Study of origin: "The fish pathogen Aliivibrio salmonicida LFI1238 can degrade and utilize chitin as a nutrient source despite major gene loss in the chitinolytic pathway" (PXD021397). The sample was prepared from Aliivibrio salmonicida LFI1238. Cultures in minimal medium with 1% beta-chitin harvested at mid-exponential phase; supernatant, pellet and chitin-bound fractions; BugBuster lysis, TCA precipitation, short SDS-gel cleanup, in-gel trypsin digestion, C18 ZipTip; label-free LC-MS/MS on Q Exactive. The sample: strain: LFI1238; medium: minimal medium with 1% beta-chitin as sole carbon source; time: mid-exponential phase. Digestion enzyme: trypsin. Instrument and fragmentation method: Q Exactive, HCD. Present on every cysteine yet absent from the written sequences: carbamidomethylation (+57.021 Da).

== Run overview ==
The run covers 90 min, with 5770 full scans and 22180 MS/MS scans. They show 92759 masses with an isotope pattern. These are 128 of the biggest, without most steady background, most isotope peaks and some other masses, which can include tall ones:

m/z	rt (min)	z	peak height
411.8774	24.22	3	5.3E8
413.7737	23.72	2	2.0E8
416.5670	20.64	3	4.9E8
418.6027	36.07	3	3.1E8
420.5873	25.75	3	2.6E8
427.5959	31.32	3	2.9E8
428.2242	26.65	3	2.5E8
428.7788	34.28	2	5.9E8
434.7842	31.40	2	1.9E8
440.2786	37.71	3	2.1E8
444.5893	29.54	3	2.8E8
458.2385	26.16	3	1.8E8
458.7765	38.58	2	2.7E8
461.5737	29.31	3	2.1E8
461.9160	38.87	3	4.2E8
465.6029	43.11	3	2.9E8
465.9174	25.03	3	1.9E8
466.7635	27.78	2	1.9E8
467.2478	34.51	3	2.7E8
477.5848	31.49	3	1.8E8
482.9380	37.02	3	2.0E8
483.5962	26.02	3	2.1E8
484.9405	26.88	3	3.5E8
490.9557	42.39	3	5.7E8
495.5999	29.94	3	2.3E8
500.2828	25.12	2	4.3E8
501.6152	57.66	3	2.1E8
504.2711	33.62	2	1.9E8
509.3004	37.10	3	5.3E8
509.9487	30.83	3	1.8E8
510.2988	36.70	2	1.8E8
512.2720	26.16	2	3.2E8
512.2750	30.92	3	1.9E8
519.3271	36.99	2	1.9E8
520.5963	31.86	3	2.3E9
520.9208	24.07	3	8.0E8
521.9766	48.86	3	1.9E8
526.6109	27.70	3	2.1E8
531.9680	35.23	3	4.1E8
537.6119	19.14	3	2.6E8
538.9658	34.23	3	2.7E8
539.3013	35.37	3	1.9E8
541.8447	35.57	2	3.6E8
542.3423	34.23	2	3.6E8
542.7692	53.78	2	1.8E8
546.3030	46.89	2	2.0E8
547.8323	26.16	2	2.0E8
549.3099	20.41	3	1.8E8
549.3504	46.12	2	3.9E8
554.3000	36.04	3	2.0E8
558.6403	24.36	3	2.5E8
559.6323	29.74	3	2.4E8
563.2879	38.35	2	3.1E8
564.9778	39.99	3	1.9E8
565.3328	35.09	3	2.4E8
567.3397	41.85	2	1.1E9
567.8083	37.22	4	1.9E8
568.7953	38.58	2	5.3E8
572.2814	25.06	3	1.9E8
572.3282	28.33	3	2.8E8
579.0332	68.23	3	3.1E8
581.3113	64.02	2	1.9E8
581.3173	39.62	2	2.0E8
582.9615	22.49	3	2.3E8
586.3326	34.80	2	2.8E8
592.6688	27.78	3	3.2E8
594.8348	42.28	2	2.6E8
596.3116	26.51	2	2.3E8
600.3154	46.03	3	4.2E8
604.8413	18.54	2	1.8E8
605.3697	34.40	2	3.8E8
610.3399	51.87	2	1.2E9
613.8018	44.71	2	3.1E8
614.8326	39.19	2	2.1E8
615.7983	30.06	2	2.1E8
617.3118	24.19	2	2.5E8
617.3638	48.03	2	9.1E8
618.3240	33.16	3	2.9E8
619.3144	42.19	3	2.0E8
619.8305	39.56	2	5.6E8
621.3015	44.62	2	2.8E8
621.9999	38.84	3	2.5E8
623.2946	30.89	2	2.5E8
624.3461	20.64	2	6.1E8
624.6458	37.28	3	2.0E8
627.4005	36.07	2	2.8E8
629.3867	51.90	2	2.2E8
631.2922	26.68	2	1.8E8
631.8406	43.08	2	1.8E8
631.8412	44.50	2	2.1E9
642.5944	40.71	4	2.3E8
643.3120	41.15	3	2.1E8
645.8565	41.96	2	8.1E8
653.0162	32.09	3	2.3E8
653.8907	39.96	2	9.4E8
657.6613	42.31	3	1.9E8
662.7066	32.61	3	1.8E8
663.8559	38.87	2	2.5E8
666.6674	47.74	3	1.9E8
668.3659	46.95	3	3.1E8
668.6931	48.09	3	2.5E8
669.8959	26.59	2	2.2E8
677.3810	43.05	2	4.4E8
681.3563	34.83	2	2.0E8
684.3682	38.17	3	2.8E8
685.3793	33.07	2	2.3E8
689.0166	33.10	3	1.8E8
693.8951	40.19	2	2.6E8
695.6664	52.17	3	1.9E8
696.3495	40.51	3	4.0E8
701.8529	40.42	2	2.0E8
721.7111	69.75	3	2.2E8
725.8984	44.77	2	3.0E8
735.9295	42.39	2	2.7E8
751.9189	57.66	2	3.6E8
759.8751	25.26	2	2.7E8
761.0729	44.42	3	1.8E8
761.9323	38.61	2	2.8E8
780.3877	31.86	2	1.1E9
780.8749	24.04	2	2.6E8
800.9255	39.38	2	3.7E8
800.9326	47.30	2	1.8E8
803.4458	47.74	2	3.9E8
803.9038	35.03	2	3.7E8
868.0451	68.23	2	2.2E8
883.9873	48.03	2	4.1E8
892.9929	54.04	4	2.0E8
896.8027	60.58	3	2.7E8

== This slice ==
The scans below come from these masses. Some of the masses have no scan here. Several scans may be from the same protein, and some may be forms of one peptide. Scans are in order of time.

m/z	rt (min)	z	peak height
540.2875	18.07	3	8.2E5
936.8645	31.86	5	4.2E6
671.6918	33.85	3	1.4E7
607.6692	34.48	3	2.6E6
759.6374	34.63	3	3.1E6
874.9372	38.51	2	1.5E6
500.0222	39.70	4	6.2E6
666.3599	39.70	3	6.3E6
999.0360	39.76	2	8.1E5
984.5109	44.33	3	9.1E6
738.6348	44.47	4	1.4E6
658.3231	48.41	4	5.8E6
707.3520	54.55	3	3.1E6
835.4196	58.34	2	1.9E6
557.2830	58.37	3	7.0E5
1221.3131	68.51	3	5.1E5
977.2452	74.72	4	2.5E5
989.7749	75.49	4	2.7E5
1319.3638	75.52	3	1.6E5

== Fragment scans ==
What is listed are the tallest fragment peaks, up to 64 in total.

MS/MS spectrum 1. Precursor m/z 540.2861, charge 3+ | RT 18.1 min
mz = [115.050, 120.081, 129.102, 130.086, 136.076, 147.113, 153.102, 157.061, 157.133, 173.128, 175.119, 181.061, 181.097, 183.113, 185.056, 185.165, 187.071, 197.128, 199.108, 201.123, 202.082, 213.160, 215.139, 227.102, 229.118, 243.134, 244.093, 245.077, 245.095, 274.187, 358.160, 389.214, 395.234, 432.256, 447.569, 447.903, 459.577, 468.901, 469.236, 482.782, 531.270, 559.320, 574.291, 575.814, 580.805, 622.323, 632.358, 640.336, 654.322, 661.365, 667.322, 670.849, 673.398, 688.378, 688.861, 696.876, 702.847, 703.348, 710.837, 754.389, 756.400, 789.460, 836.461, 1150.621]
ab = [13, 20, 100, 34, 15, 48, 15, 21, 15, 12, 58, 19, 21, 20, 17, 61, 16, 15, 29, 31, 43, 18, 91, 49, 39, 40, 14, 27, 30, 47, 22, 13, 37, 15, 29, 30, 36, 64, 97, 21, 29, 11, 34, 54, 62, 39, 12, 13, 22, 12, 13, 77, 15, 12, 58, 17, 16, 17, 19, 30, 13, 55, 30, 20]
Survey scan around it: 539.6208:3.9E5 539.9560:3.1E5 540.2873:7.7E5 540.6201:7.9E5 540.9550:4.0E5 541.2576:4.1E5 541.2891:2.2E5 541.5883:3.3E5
Ion assignments: 147.113 y1 +K, 1150.621 y9, 575.814 y9++, 640.336 y10++ +E, 688.861 y11++ +P, 459.577 y11+++, 243.134 b2 +LE, 129.102 y1-H2O, 130.086 y1-NH3, 215.139 a2, 120.081 imm(F)
Candidates, best first:
- LEPEIQEFRDSKK (0.90)
Source protein: Heme uptake and utilization protein HuvZ (huvZ, B6EN22)

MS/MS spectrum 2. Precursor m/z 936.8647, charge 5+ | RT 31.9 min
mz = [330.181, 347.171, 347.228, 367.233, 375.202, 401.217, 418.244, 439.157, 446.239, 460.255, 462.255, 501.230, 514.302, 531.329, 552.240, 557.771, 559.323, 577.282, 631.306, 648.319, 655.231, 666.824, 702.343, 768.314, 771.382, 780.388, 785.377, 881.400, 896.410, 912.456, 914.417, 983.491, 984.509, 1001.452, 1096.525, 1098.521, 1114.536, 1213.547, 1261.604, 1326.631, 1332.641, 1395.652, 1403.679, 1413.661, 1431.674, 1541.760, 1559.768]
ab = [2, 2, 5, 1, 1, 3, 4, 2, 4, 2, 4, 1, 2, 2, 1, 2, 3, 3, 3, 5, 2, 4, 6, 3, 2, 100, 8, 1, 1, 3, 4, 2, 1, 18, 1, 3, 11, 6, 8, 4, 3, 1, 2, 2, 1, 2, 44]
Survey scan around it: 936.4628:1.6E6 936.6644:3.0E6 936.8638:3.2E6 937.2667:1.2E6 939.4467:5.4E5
Ion assignments: -
Candidates, best first: no peptide assigned

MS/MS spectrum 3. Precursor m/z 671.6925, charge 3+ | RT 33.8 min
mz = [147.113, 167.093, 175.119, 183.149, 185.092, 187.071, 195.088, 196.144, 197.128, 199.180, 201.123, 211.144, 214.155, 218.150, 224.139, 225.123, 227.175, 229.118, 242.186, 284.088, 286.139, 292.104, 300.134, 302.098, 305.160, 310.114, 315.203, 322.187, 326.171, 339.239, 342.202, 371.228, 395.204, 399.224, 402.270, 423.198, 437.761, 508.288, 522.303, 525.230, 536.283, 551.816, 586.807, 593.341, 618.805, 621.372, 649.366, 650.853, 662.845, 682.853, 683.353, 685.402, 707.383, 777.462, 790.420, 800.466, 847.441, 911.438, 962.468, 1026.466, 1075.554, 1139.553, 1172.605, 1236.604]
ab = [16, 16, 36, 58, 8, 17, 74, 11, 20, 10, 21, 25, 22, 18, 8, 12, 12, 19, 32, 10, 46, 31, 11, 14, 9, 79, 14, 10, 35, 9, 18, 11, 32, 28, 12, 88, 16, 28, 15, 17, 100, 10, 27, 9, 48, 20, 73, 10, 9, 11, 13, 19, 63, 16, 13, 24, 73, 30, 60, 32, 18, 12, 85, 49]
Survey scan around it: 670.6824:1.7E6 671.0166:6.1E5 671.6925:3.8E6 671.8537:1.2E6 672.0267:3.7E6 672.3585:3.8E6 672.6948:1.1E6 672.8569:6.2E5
Ion assignments: 175.119 y1 +R, 322.187 y2 +F, 522.303 y4 +SI, 593.341 y5 +A, 707.383 y7 +GG, 911.438 y9 +GM[+15.9949], 1026.466 y10 +D, 1139.553 y11 +L, 1236.604 y12 +P, 618.805 y12++, 682.853 y13++ +K, 195.088 b2 +HG, 310.114 b3 +D, 423.198 b4 +I, 536.283 b5 +I, 649.366 b6 +L, 777.462 b7 +K, 437.761 b8++ +P, 551.816 b10++ +LD, 305.160 y2-NH3, 790.420 y8-CH4SO, 847.441 y9-CH4SO, 962.468 y10-CH4SO, 1075.554 y11-CH4SO, 1172.605 y12-CH4SO, 586.807 y12-CH4SO++, 650.853 y13-CH4SO++, 292.104 b3-H2O, 167.093 a2, 395.204 a4, 508.288 a5, 621.372 a6, 183.149 PL-CO internal, 199.180 II-CO internal, 201.123 SI internal, 211.144 PL internal, 227.175 II internal, 229.118 DI internal, 242.186 LK internal, 286.139 GDI internal, 326.171 PLD internal, 339.239 LKP internal, 342.202 DII internal, 399.224 GDII internal, 683.353 y13++ isotope
Candidates, best first:
- HGDIILKPLDGM[+15.9949]GGASIFR (0.99)
Source protein: Glutathione synthetase (gshB, B6EMV4)

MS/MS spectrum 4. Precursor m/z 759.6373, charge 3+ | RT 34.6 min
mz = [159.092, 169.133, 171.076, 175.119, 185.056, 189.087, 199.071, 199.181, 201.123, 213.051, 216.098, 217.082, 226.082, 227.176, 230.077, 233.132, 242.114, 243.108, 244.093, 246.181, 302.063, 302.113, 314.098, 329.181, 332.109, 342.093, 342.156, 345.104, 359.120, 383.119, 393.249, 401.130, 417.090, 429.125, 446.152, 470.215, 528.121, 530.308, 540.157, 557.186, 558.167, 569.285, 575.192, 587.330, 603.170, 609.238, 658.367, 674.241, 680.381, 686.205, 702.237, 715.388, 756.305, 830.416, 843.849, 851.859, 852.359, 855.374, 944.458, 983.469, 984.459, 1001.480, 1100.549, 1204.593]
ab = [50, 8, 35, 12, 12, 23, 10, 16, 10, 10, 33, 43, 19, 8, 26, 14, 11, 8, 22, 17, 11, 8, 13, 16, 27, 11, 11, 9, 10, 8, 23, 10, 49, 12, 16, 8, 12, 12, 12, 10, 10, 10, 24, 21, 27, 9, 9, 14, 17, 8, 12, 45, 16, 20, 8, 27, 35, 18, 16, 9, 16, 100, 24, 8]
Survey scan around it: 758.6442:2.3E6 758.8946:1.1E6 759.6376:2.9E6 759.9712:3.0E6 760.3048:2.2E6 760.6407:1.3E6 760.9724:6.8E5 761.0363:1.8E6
Ion assignments: -
Candidates, best first: unknown

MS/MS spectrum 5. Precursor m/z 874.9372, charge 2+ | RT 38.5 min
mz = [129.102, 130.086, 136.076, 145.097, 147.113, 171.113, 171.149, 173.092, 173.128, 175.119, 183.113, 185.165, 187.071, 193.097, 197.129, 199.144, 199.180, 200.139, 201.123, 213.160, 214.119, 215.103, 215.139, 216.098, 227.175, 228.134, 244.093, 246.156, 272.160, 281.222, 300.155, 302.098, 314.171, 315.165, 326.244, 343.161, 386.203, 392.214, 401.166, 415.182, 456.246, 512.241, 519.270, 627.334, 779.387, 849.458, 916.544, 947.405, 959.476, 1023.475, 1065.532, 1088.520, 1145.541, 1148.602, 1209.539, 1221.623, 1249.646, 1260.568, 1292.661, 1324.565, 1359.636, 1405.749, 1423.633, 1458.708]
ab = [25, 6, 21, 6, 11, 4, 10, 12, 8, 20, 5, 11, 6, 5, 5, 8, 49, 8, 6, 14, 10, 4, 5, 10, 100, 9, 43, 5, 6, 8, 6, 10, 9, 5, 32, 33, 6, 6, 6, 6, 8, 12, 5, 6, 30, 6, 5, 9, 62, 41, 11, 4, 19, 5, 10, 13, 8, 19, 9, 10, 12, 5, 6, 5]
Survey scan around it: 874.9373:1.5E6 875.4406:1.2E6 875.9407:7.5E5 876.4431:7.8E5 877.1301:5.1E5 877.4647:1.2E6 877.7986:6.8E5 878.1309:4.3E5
Ion assignments: 175.119 y1 +R, 246.156 y2 +A, 519.270 y4 +CL, 779.387 y6 +PY, 1023.475 y8 +PM[+15.9949], 512.241 y8++, 1209.539 y10 +GE, 1324.565 y11 +D, 1423.633 y12 +V, 227.175 b2 +IL, 326.244 b3 +V, 959.476 y8-CH4SO, 1088.520 y9-CH4SO, 1145.541 y10-CH4SO, 1260.568 y11-CH4SO, 1359.636 y12-CH4SO, 1458.708 y13-CH4SO, 199.180 a2, 302.098 DGE internal, 314.171 VVD internal, 401.166 VDGE internal, 136.076 imm(Y)
Candidates, best first:
- ILVVDGEPM[+15.9949]PYCLAR (0.99)
Source protein: Glutathione synthetase (gshB, B6EMV4)

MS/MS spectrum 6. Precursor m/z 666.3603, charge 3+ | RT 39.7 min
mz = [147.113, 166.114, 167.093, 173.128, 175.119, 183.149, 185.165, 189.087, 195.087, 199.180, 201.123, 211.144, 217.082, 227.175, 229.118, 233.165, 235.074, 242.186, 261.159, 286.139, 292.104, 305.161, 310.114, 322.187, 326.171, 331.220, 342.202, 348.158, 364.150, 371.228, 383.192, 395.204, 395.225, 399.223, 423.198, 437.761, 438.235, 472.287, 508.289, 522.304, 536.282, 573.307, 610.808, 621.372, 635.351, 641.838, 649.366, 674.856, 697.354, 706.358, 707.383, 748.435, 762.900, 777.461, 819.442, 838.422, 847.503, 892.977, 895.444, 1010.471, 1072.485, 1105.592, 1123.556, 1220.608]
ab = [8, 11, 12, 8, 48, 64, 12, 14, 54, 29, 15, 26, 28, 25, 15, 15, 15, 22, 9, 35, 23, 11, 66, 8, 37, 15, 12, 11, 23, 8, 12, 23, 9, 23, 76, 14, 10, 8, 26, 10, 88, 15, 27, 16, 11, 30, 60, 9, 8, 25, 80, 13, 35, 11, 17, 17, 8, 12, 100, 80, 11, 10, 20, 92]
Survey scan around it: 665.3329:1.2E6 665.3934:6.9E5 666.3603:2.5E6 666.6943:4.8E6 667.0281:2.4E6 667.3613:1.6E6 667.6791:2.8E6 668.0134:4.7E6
Compared with scan 3, the neutral mass is about 16.00 Da lighter. The peaks in common include that scan's b5, b6, b7, b8++, y1, y2, y4 and y7. Shifted by that mass, divided by the ion's charge: scan 3's y9 to 895.444, y10 to 1010.471, y11 to 1123.556, y12 to 1220.608, y12++ to 610.808.
Ion assignments: 175.119 y1 +R, 322.187 y2 +F, 522.304 y4 +SI, 707.383 y7 +GGA, 838.422 y8 +M, 895.444 y9 +G, 1010.471 y10 +D, 1123.556 y11 +L, 1220.608 y12 +P, 610.808 y12++, 674.856 y13++ +K, 195.087 b2 +HG, 310.114 b3 +D, 423.198 b4 +I, 536.282 b5 +I, 649.366 b6 +L, 777.461 b7 +K, 437.761 b8++ +P, 305.161 y2-NH3, 292.104 b3-H2O, 167.093 a2, 395.204 a4, 508.289 a5, 621.372 a6, 173.128 SI-CO internal, 183.149 PL-CO internal, 199.180 II-CO internal, 201.123 SI internal, 211.144 PL internal, 227.175 II internal, 229.118 DI internal, 233.165 IF-CO internal, 242.186 LK internal, 261.159 IF internal, 286.139 GDI internal, 326.171 PLD internal, 342.202 DII internal, 383.192 PLDG internal, 399.223 GDII internal
Candidates, best first:
- HGDIILKPLDGMGGASIFR (0.99)
Source protein: Glutathione synthetase (gshB, B6EMV4)

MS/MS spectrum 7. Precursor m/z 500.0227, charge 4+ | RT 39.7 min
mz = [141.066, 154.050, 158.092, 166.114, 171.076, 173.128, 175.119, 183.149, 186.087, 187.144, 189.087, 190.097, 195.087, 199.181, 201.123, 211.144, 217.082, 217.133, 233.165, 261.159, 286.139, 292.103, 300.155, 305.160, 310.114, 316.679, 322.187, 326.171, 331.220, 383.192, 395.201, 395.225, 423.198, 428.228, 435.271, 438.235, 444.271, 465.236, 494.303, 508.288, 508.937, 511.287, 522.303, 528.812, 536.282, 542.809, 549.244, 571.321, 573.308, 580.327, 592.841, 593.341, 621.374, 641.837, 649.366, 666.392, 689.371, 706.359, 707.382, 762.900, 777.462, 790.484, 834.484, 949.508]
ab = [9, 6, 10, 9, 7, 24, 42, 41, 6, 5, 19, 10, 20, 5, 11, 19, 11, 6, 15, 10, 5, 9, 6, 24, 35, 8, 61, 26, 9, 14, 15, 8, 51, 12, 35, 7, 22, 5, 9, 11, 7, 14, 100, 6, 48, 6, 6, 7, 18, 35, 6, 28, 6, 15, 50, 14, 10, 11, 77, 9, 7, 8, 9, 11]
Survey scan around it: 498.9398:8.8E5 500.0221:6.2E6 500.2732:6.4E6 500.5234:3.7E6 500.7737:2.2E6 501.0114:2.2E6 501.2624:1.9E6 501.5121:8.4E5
The same neutral mass as scan 6, at another charge and at about the same time. The peaks in common include scan 6's b4, b5, b6, b7, y1, y2, y4 and y7.
Ion assignments: 175.119 y1 +R, 322.187 y2 +F, 435.271 y3 +I, 522.303 y4 +S, 593.341 y5 +A, 707.382 y7 +GG, 195.087 b2 +HG, 310.114 b3 +D, 423.198 b4 +I, 536.282 b5 +I, 649.366 b6 +L, 777.462 b7 +K, 494.303 b9++ +PL, 580.327 b11++ +DG, 158.092 y1-NH3, 305.160 y2-NH3, 316.679 y6-H2O++, 689.371 y7-H2O, 292.103 b3-H2O, 542.809 b10-H2O++, 571.321 b11-H2O++, 395.201 a4, 508.288 a5, 621.374 a6, 173.128 SI-CO internal, 183.149 PL-CO internal, 186.087 GGA internal, 201.123 SI internal, 211.144 PL internal, 233.165 IF-CO internal, 261.159 IF internal, 286.139 GDI internal, 326.171 PLD internal, 383.192 PLDG internal
Candidates, best first:
- HGDIILKPLDGMGGASIFR (0.99)
Source protein: Glutathione synthetase (gshB, B6EMV4)

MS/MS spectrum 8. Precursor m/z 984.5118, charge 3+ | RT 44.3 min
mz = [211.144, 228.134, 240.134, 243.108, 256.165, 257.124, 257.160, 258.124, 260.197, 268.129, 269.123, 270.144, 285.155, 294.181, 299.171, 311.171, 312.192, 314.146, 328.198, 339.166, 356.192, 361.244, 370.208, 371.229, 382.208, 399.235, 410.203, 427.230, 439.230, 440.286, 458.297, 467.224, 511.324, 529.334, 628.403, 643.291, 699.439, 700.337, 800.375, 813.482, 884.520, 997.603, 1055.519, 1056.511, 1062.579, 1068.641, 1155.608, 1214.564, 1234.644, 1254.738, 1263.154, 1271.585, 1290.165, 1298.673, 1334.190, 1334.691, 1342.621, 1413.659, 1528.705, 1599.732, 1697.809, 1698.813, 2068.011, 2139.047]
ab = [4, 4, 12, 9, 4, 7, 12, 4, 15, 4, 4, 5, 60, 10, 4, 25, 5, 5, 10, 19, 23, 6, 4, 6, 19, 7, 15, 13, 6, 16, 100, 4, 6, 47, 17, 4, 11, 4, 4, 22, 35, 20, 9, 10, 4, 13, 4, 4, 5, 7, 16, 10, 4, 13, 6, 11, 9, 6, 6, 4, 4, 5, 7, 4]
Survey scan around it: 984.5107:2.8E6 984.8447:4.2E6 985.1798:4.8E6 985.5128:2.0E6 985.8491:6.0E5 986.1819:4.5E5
Ion assignments: 260.197 y2 +LK, 361.244 y3 +T, 458.297 y4 +P, 529.334 y5 +A, 628.403 y6 +V, 699.439 y7 +A, 813.482 y8 +N, 884.520 y9 +A, 997.603 y10 +I, 1068.641 y11 +A, 1062.579 y20++, 1155.608 y22++ +GE, 1234.644 y24++ +GT, 1263.154 y25++ +G, 1298.673 y26++ +A, 1334.190 y27++ +A, 285.155 b3 +GNL, 356.192 b4 +A, 427.230 b5 +A, 1055.519 b12, 1697.809 b18, 2068.011 b21 +WAI, 2139.047 b22 +A, 440.286 y4-H2O, 511.324 y5-H2O, 256.165 y5-H2O++, 1290.165 y26-NH3++, 268.129 b3-NH3, 339.166 b4-NH3, 410.203 b5-NH3, 467.224 b6-NH3, 1334.691 b15-H2O, 257.160 a3, 328.198 a4, 399.235 a5, 211.144 PL internal, 228.134 NL internal, 257.124 ANA internal, 258.124 WA internal, 270.144 APT internal, 294.181 PTL-H2O internal, 299.171 NLA internal, 312.192 PTL internal, 370.208 NLAA internal, 643.291 PLSETD internal, 1698.813 b18 isotope
Candidates, best first:
- GNLAAGGTGEARPLSETDWAIANAVAPTLK (0.99)
Source protein: Glutathione synthetase (gshB, B6EMV4)

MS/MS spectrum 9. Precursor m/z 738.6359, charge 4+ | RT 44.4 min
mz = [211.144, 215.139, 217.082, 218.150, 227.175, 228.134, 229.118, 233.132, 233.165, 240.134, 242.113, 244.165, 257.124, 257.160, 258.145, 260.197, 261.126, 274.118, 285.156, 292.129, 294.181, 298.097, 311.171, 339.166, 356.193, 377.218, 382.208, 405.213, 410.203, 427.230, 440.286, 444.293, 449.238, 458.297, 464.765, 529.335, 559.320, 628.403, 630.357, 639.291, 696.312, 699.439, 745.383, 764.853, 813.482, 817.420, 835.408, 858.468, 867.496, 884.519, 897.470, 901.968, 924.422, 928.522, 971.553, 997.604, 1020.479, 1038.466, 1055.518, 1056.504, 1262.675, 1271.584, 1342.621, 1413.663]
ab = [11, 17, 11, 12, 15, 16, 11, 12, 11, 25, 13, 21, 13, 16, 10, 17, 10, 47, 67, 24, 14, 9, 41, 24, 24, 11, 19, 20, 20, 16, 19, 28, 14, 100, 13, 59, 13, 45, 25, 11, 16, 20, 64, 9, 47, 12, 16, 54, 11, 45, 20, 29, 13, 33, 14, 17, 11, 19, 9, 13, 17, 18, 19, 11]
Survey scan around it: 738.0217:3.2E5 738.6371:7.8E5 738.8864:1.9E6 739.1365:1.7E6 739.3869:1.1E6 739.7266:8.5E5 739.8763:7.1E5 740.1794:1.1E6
Same neutral mass as scan 8, in a different charge state and at about the same time. Recurring here: scan 8's y2, y4, y5, y6, y7, y8, y9 and y10.
Ion assignments: 260.197 y2 +LK, 458.297 y4 +PT, 529.335 y5 +A, 628.403 y6 +V, 699.439 y7 +A, 813.482 y8 +N, 884.519 y9 +A, 997.604 y10 +I, 285.156 b3 +GNL, 356.193 b4 +A, 427.230 b5 +A, 1055.518 b12, 440.286 y4-H2O, 867.496 y9-NH3, 339.166 b4-NH3, 410.203 b5-NH3, 257.160 a3, 257.124 ANA internal
Candidates, best first:
- GNLAAGGTGEARPLSETDWAIANAVAPTLK (0.90)
Source protein: Glutathione synthetase (gshB, B6EMV4)

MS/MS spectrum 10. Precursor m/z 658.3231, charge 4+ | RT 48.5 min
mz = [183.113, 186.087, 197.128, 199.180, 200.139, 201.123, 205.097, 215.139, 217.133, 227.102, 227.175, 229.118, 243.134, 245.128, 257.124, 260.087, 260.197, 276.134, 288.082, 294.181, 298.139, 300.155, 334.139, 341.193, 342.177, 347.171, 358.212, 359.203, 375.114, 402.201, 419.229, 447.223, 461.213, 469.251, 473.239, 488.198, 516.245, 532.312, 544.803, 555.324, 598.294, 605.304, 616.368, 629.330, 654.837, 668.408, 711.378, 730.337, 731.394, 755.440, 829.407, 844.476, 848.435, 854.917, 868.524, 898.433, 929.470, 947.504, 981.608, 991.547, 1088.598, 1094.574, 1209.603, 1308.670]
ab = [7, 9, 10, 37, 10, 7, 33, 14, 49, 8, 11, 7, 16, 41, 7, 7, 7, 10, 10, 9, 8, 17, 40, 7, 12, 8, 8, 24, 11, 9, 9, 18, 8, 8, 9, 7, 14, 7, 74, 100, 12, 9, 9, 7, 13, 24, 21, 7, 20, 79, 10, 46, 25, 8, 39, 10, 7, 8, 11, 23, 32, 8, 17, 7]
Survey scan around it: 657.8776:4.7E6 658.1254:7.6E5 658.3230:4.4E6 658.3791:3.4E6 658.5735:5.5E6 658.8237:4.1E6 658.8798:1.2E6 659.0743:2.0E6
Ion assignments: 341.193 y3 +GHK, 469.251 y4 +Q, 598.294 y5 +E, 711.378 y6 +L, 848.435 y7 +H, 947.504 y8 +V, 1094.574 y9 +F, 1209.603 y10 +D, 605.304 y10++, 1308.670 y11 +V, 654.837 y11++, 854.917 y15++, 898.433 y16++ +S, 205.097 b2 +GF, 461.213 b5 +GQA
Candidates, best first:
- GFGQAFQVSGDDLVDFVHLEQGHK (0.99)
Source protein: Heme uptake and utilization protein HuvZ (huvZ, B6EN22)
Likely co-fragmented peptide: FGELLSLPVPSR [z=2] - 334.139 b3, 359.203 y3, 447.223 b4, 555.324 y5, 668.408 y6, 755.440 y7, 868.524 y8, 981.608 y9

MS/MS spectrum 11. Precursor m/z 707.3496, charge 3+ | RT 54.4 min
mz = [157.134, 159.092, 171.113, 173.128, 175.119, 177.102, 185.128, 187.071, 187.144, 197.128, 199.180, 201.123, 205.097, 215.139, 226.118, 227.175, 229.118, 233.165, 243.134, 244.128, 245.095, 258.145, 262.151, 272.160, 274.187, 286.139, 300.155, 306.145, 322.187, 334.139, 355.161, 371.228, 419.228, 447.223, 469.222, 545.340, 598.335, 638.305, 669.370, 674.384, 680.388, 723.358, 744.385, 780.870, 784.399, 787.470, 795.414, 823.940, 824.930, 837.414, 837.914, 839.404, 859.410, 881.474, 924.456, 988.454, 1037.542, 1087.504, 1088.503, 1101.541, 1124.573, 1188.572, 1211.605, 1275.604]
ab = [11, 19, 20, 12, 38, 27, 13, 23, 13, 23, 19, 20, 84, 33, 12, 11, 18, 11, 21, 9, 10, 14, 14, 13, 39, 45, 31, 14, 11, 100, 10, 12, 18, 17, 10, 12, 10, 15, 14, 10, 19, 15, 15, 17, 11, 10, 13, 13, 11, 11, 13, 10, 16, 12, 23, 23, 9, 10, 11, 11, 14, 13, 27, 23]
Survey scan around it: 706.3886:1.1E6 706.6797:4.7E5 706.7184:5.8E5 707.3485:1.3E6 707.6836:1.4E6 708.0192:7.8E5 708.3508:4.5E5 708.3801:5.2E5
Ion assignments: 175.119 y1 +R, 322.187 y2 +F, 469.222 y3 +M[+15.9949], 744.385 y5 +FK, 859.410 y6 +D, 988.454 y7 +E, 1101.541 y8 +L, 1188.572 y9 +S, 1275.604 y10 +S, 638.305 y10++, 723.358 y12++ +GL, 780.870 y13++ +D, 837.414 y14++ +I, 205.097 b2 +FG, 334.139 b3 +E, 447.223 b4 +I, 680.388 y5-CH4SO, 795.414 y6-CH4SO, 924.456 y7-CH4SO, 1037.542 y8-CH4SO, 1124.573 y9-CH4SO, 1211.605 y10-CH4SO, 177.102 a2, 306.145 a3, 419.228 a4, 258.145 GLS internal, 286.139 IDG internal, 300.155 GEI internal, 837.914 y14++ isotope
Candidates, best first:
- FGEIIDGLSSLEDFKM[+15.9949]FR (0.99)
Source protein: Heme uptake and utilization protein HuvZ (huvZ, B6EN22)

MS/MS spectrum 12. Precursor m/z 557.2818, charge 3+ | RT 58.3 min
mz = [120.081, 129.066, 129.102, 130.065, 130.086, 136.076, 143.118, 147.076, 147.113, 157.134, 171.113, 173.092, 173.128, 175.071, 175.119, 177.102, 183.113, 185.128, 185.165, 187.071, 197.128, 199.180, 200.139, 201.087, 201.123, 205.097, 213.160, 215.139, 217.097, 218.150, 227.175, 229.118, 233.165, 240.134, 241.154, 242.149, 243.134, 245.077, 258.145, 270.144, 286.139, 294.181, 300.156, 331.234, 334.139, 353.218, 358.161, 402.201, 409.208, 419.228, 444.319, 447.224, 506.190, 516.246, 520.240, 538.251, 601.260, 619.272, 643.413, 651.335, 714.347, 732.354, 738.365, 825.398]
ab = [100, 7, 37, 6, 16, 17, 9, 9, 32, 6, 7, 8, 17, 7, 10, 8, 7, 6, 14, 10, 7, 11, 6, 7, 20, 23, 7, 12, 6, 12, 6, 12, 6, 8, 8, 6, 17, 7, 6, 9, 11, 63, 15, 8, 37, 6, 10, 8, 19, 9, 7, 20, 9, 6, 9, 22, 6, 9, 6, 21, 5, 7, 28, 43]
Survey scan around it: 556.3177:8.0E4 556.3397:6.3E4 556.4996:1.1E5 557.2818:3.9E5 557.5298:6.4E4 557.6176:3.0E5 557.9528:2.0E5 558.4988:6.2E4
Relative to scan 11, this peptide measures about 450.20 Da lighter. Shared peaks include that scan's b2, b3 and b4. Moved by the same mass: that scan's y5 to 294.181 (y2 here), y6 to 409.208 (y3 here), y7 to 538.251 (y4 here), y8 to 651.335 (y5 here), y9 to 738.365 (y6 here).
Ion assignments: 147.113 y1 +K, 294.181 y2 +F, 409.208 y3 +D, 538.251 y4 +E, 651.335 y5 +L, 738.365 y6 +S, 825.398 y7 +S, 205.097 b2 +FG, 334.139 b3 +E, 447.224 b4 +I, 732.354 b7 +IDG, 129.102 y1-H2O, 130.086 y1-NH3, 520.240 y4-H2O, 714.347 b7-H2O, 177.102 a2, 419.228 a4, 143.118 GL-CO internal, 147.076 SS-CO internal, 171.113 GL internal, 173.128 LS-CO internal, 175.071 SS internal, 183.113 LS-H2O internal, 187.071 GE internal, 199.180 II-CO internal, 201.123 LS internal, 215.139 EI-CO internal, 227.175 II internal, 229.118 ID internal, 240.134 GLS-H2O internal, 243.134 EI internal, 245.077 ED internal, 258.145 GLS internal, 286.139 IDG internal, 300.156 GEI internal, 358.161 LED internal, 120.081 imm(F)
Candidates, best first:
- FGEIIDGLSSLEDFK (0.99)
Source protein: Heme uptake and utilization protein HuvZ (huvZ, B6EN22)

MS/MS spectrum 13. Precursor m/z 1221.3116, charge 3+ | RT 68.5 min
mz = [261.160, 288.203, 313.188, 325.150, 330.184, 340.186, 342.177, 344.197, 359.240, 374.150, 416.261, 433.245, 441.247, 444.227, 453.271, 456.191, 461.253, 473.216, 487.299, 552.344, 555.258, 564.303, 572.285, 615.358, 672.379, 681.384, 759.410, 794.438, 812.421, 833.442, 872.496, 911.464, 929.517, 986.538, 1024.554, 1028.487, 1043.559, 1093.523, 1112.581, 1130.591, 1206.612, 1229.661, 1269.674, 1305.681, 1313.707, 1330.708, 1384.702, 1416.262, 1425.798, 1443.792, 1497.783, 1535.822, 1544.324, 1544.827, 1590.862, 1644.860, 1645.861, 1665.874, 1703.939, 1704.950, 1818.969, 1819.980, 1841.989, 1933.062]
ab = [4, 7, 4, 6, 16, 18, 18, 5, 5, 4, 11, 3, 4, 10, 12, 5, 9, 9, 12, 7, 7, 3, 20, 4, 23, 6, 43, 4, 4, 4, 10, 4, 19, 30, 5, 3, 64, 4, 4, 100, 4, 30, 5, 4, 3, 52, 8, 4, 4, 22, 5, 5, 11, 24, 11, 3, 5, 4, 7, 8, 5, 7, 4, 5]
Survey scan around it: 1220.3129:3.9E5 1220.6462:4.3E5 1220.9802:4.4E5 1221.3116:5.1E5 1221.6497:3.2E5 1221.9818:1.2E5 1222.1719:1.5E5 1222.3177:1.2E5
Ion assignments: -
Candidates, best first: no peptide assigned

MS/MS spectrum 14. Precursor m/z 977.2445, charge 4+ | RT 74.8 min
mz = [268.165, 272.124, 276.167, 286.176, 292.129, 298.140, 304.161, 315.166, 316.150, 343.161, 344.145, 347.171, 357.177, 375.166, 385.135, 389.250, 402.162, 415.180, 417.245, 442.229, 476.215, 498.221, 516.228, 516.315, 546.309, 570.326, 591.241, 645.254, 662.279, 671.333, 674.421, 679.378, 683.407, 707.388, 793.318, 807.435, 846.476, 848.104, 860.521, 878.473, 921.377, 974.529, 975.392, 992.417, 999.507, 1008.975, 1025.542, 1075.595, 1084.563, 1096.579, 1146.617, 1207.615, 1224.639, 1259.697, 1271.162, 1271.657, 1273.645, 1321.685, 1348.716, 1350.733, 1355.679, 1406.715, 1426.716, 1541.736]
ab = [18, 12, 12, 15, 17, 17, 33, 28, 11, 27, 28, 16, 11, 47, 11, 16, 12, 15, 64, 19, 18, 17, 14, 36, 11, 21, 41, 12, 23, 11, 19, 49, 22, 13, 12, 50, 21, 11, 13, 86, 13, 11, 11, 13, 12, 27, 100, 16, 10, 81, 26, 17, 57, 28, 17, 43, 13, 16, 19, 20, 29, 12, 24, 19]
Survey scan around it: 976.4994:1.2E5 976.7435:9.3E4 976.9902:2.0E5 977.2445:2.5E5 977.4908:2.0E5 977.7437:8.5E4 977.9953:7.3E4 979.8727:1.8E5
Ion assignments: -
Candidates, best first: unidentified

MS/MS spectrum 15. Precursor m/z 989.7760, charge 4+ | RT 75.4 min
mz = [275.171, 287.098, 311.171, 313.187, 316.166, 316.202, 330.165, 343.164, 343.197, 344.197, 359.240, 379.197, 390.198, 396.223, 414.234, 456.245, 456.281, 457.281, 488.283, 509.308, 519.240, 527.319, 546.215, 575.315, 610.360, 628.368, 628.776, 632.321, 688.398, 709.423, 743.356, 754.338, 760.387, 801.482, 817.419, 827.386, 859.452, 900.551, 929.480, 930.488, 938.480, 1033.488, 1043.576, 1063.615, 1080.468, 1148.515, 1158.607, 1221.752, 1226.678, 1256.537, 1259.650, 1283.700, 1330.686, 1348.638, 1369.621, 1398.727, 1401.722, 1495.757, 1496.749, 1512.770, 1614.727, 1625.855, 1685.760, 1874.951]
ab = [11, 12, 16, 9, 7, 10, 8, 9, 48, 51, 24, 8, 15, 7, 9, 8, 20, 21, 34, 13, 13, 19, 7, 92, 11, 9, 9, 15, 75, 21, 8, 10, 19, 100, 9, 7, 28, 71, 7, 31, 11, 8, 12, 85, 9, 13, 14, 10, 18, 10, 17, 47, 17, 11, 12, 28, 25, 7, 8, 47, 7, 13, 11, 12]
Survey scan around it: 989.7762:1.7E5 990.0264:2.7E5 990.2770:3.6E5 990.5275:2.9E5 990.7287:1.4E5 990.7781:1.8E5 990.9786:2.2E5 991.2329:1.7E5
Ion assignments: 359.240 y3 +IAR, 488.283 y4 +E, 575.315 y5 +S, 688.398 y6 +I, 801.482 y7 +L, 900.551 y8 +V, 1063.615 y9 +Y, 1226.678 y10 +Y, 1283.700 y11 +G, 1398.727 y12 +D, 1512.770 y13 +N, 1625.855 y14 +L, 1158.607 y20++, 343.197 b3 +TLQ, 456.281 b4 +L, 527.319 b5 +A, 628.368 b6 +T, 1874.951 b18, 509.308 b5-H2O, 610.360 b6-H2O, 709.423 b7-H2O, 287.098 NDG internal, 311.171 PNV internal, 313.187 QLA internal, 316.166 APF internal, 330.165 ISE internal, 343.164 LND internal, 344.197 PFV internal, 414.234 QLAT internal, 456.245 LLND internal, 457.281 PFVL internal
Candidates, best first:
- TLQLATVDSEGKPNVSYAPFVLLNDGYYVLISEIAR (0.99)
Source protein: Heme uptake and utilization protein HuvZ (huvZ, B6EN22)

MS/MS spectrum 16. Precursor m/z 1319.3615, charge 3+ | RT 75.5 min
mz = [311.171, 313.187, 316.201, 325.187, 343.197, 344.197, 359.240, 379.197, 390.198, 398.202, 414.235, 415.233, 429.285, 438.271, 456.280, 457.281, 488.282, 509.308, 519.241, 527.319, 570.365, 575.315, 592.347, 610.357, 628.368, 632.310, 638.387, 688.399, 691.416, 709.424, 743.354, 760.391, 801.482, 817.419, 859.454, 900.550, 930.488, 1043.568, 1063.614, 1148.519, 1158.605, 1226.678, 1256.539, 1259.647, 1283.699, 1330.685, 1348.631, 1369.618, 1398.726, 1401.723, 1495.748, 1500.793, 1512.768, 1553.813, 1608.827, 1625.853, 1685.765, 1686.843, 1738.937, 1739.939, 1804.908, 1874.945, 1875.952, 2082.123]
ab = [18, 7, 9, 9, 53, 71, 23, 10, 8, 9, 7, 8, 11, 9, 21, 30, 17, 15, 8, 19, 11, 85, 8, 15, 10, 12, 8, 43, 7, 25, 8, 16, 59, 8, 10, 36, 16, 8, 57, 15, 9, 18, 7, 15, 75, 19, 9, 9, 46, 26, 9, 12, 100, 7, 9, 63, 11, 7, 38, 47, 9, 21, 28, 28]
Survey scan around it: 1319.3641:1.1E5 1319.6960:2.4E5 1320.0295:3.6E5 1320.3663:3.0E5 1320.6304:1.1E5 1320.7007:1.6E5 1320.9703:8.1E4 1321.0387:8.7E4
Same neutral mass as scan 15, at another charge and at about the same time. Recurring here: that scan's y7, y8, y9, y10, y11, y12, y13 and y14.
Ion assignments: 359.240 y3 +IAR, 488.282 y4 +E, 575.315 y5 +S, 688.399 y6 +I, 801.482 y7 +L, 900.550 y8 +V, 1063.614 y9 +Y, 1226.678 y10 +Y, 1283.699 y11 +G, 1398.726 y12 +D, 1512.768 y13 +N, 1625.853 y14 +L, 1738.937 y15 +L, 2082.123 y18 +PFV, 343.197 b3 +TLQ, 456.280 b4 +L, 527.319 b5 +A, 628.368 b6 +T, 1553.813 b15, 1874.945 b18 +SYA, 1495.748 y13-NH3, 1608.827 y14-NH3, 325.187 b3-H2O, 438.271 b4-H2O, 509.308 b5-H2O, 610.357 b6-H2O, 709.424 b7-H2O, 311.171 PNV internal, 313.187 QLA internal, 344.197 PFV internal, 398.202 PNVS internal, 414.235 QLAT internal, 415.233 APFV internal, 457.281 PFVL internal, 570.365 PFVLL internal, 1739.939 y15 isotope, 1875.952 b18 isotope
Candidates, best first:
- TLQLATVDSEGKPNVSYAPFVLLNDGYYVLISEIAR (0.99)
Source protein: Heme uptake and utilization protein HuvZ (huvZ, B6EN22)
Likely co-fragmented peptide: IGFEAEIDHEDLSSAASSNADIWVAATDIAVQLEDAGK [z=3] - 390.198 y4, 519.241 y5, 760.391 b7, 859.454 y8, 930.488 y9, 1043.568 y10, 1158.605 y11, 1256.539 b11, 1259.647 y12, 1330.685 y13, 1369.618 b12, 1401.723 y14, 1500.793 y15, 1685.765 b16

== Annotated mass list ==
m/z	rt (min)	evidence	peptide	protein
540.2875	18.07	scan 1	LEPEIQEFRDSKK	huvZ
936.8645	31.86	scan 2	unassigned	-
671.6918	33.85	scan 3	HGDIILKPLDGM[+15.9949]GGASIFR	gshB
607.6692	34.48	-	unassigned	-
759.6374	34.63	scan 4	unassigned	-
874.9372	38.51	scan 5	ILVVDGEPM[+15.9949]PYCLAR	gshB
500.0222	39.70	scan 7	HGDIILKPLDGMGGASIFR	gshB
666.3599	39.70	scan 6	HGDIILKPLDGMGGASIFR	gshB
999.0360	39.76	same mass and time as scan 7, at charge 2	HGDIILKPLDGMGGASIFR	gshB
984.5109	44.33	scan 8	GNLAAGGTGEARPLSETDWAIANAVAPTLK	gshB
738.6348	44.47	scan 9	GNLAAGGTGEARPLSETDWAIANAVAPTLK	gshB
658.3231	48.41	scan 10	GFGQAFQVSGDDLVDFVHLEQGHK	huvZ
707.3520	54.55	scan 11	FGEIIDGLSSLEDFKM[+15.9949]FR	huvZ
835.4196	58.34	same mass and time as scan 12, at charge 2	FGEIIDGLSSLEDFK	huvZ
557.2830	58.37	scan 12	FGEIIDGLSSLEDFK	huvZ
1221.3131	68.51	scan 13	unassigned	-
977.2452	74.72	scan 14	unassigned	-
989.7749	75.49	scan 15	TLQLATVDSEGKPNVSYAPFVLLNDGYYVLISEIAR	huvZ
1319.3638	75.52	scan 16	TLQLATVDSEGKPNVSYAPFVLLNDGYYVLISEIAR	huvZ

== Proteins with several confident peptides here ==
- Scans 1, 10, 11, 12, 15 and 16: 5 peptides of Heme uptake and utilization protein HuvZ (huvZ, B6EN22). These scans cover residues 14-62, 120-137 and 148-171 of its 176 residues.
- Scans 3, 5, 6, 7, 8 and 9: 3 peptides of Glutathione synthetase (gshB, B6EMV4). These scans cover residues 164-182, 221-235 and 244-273 of its 328 residues.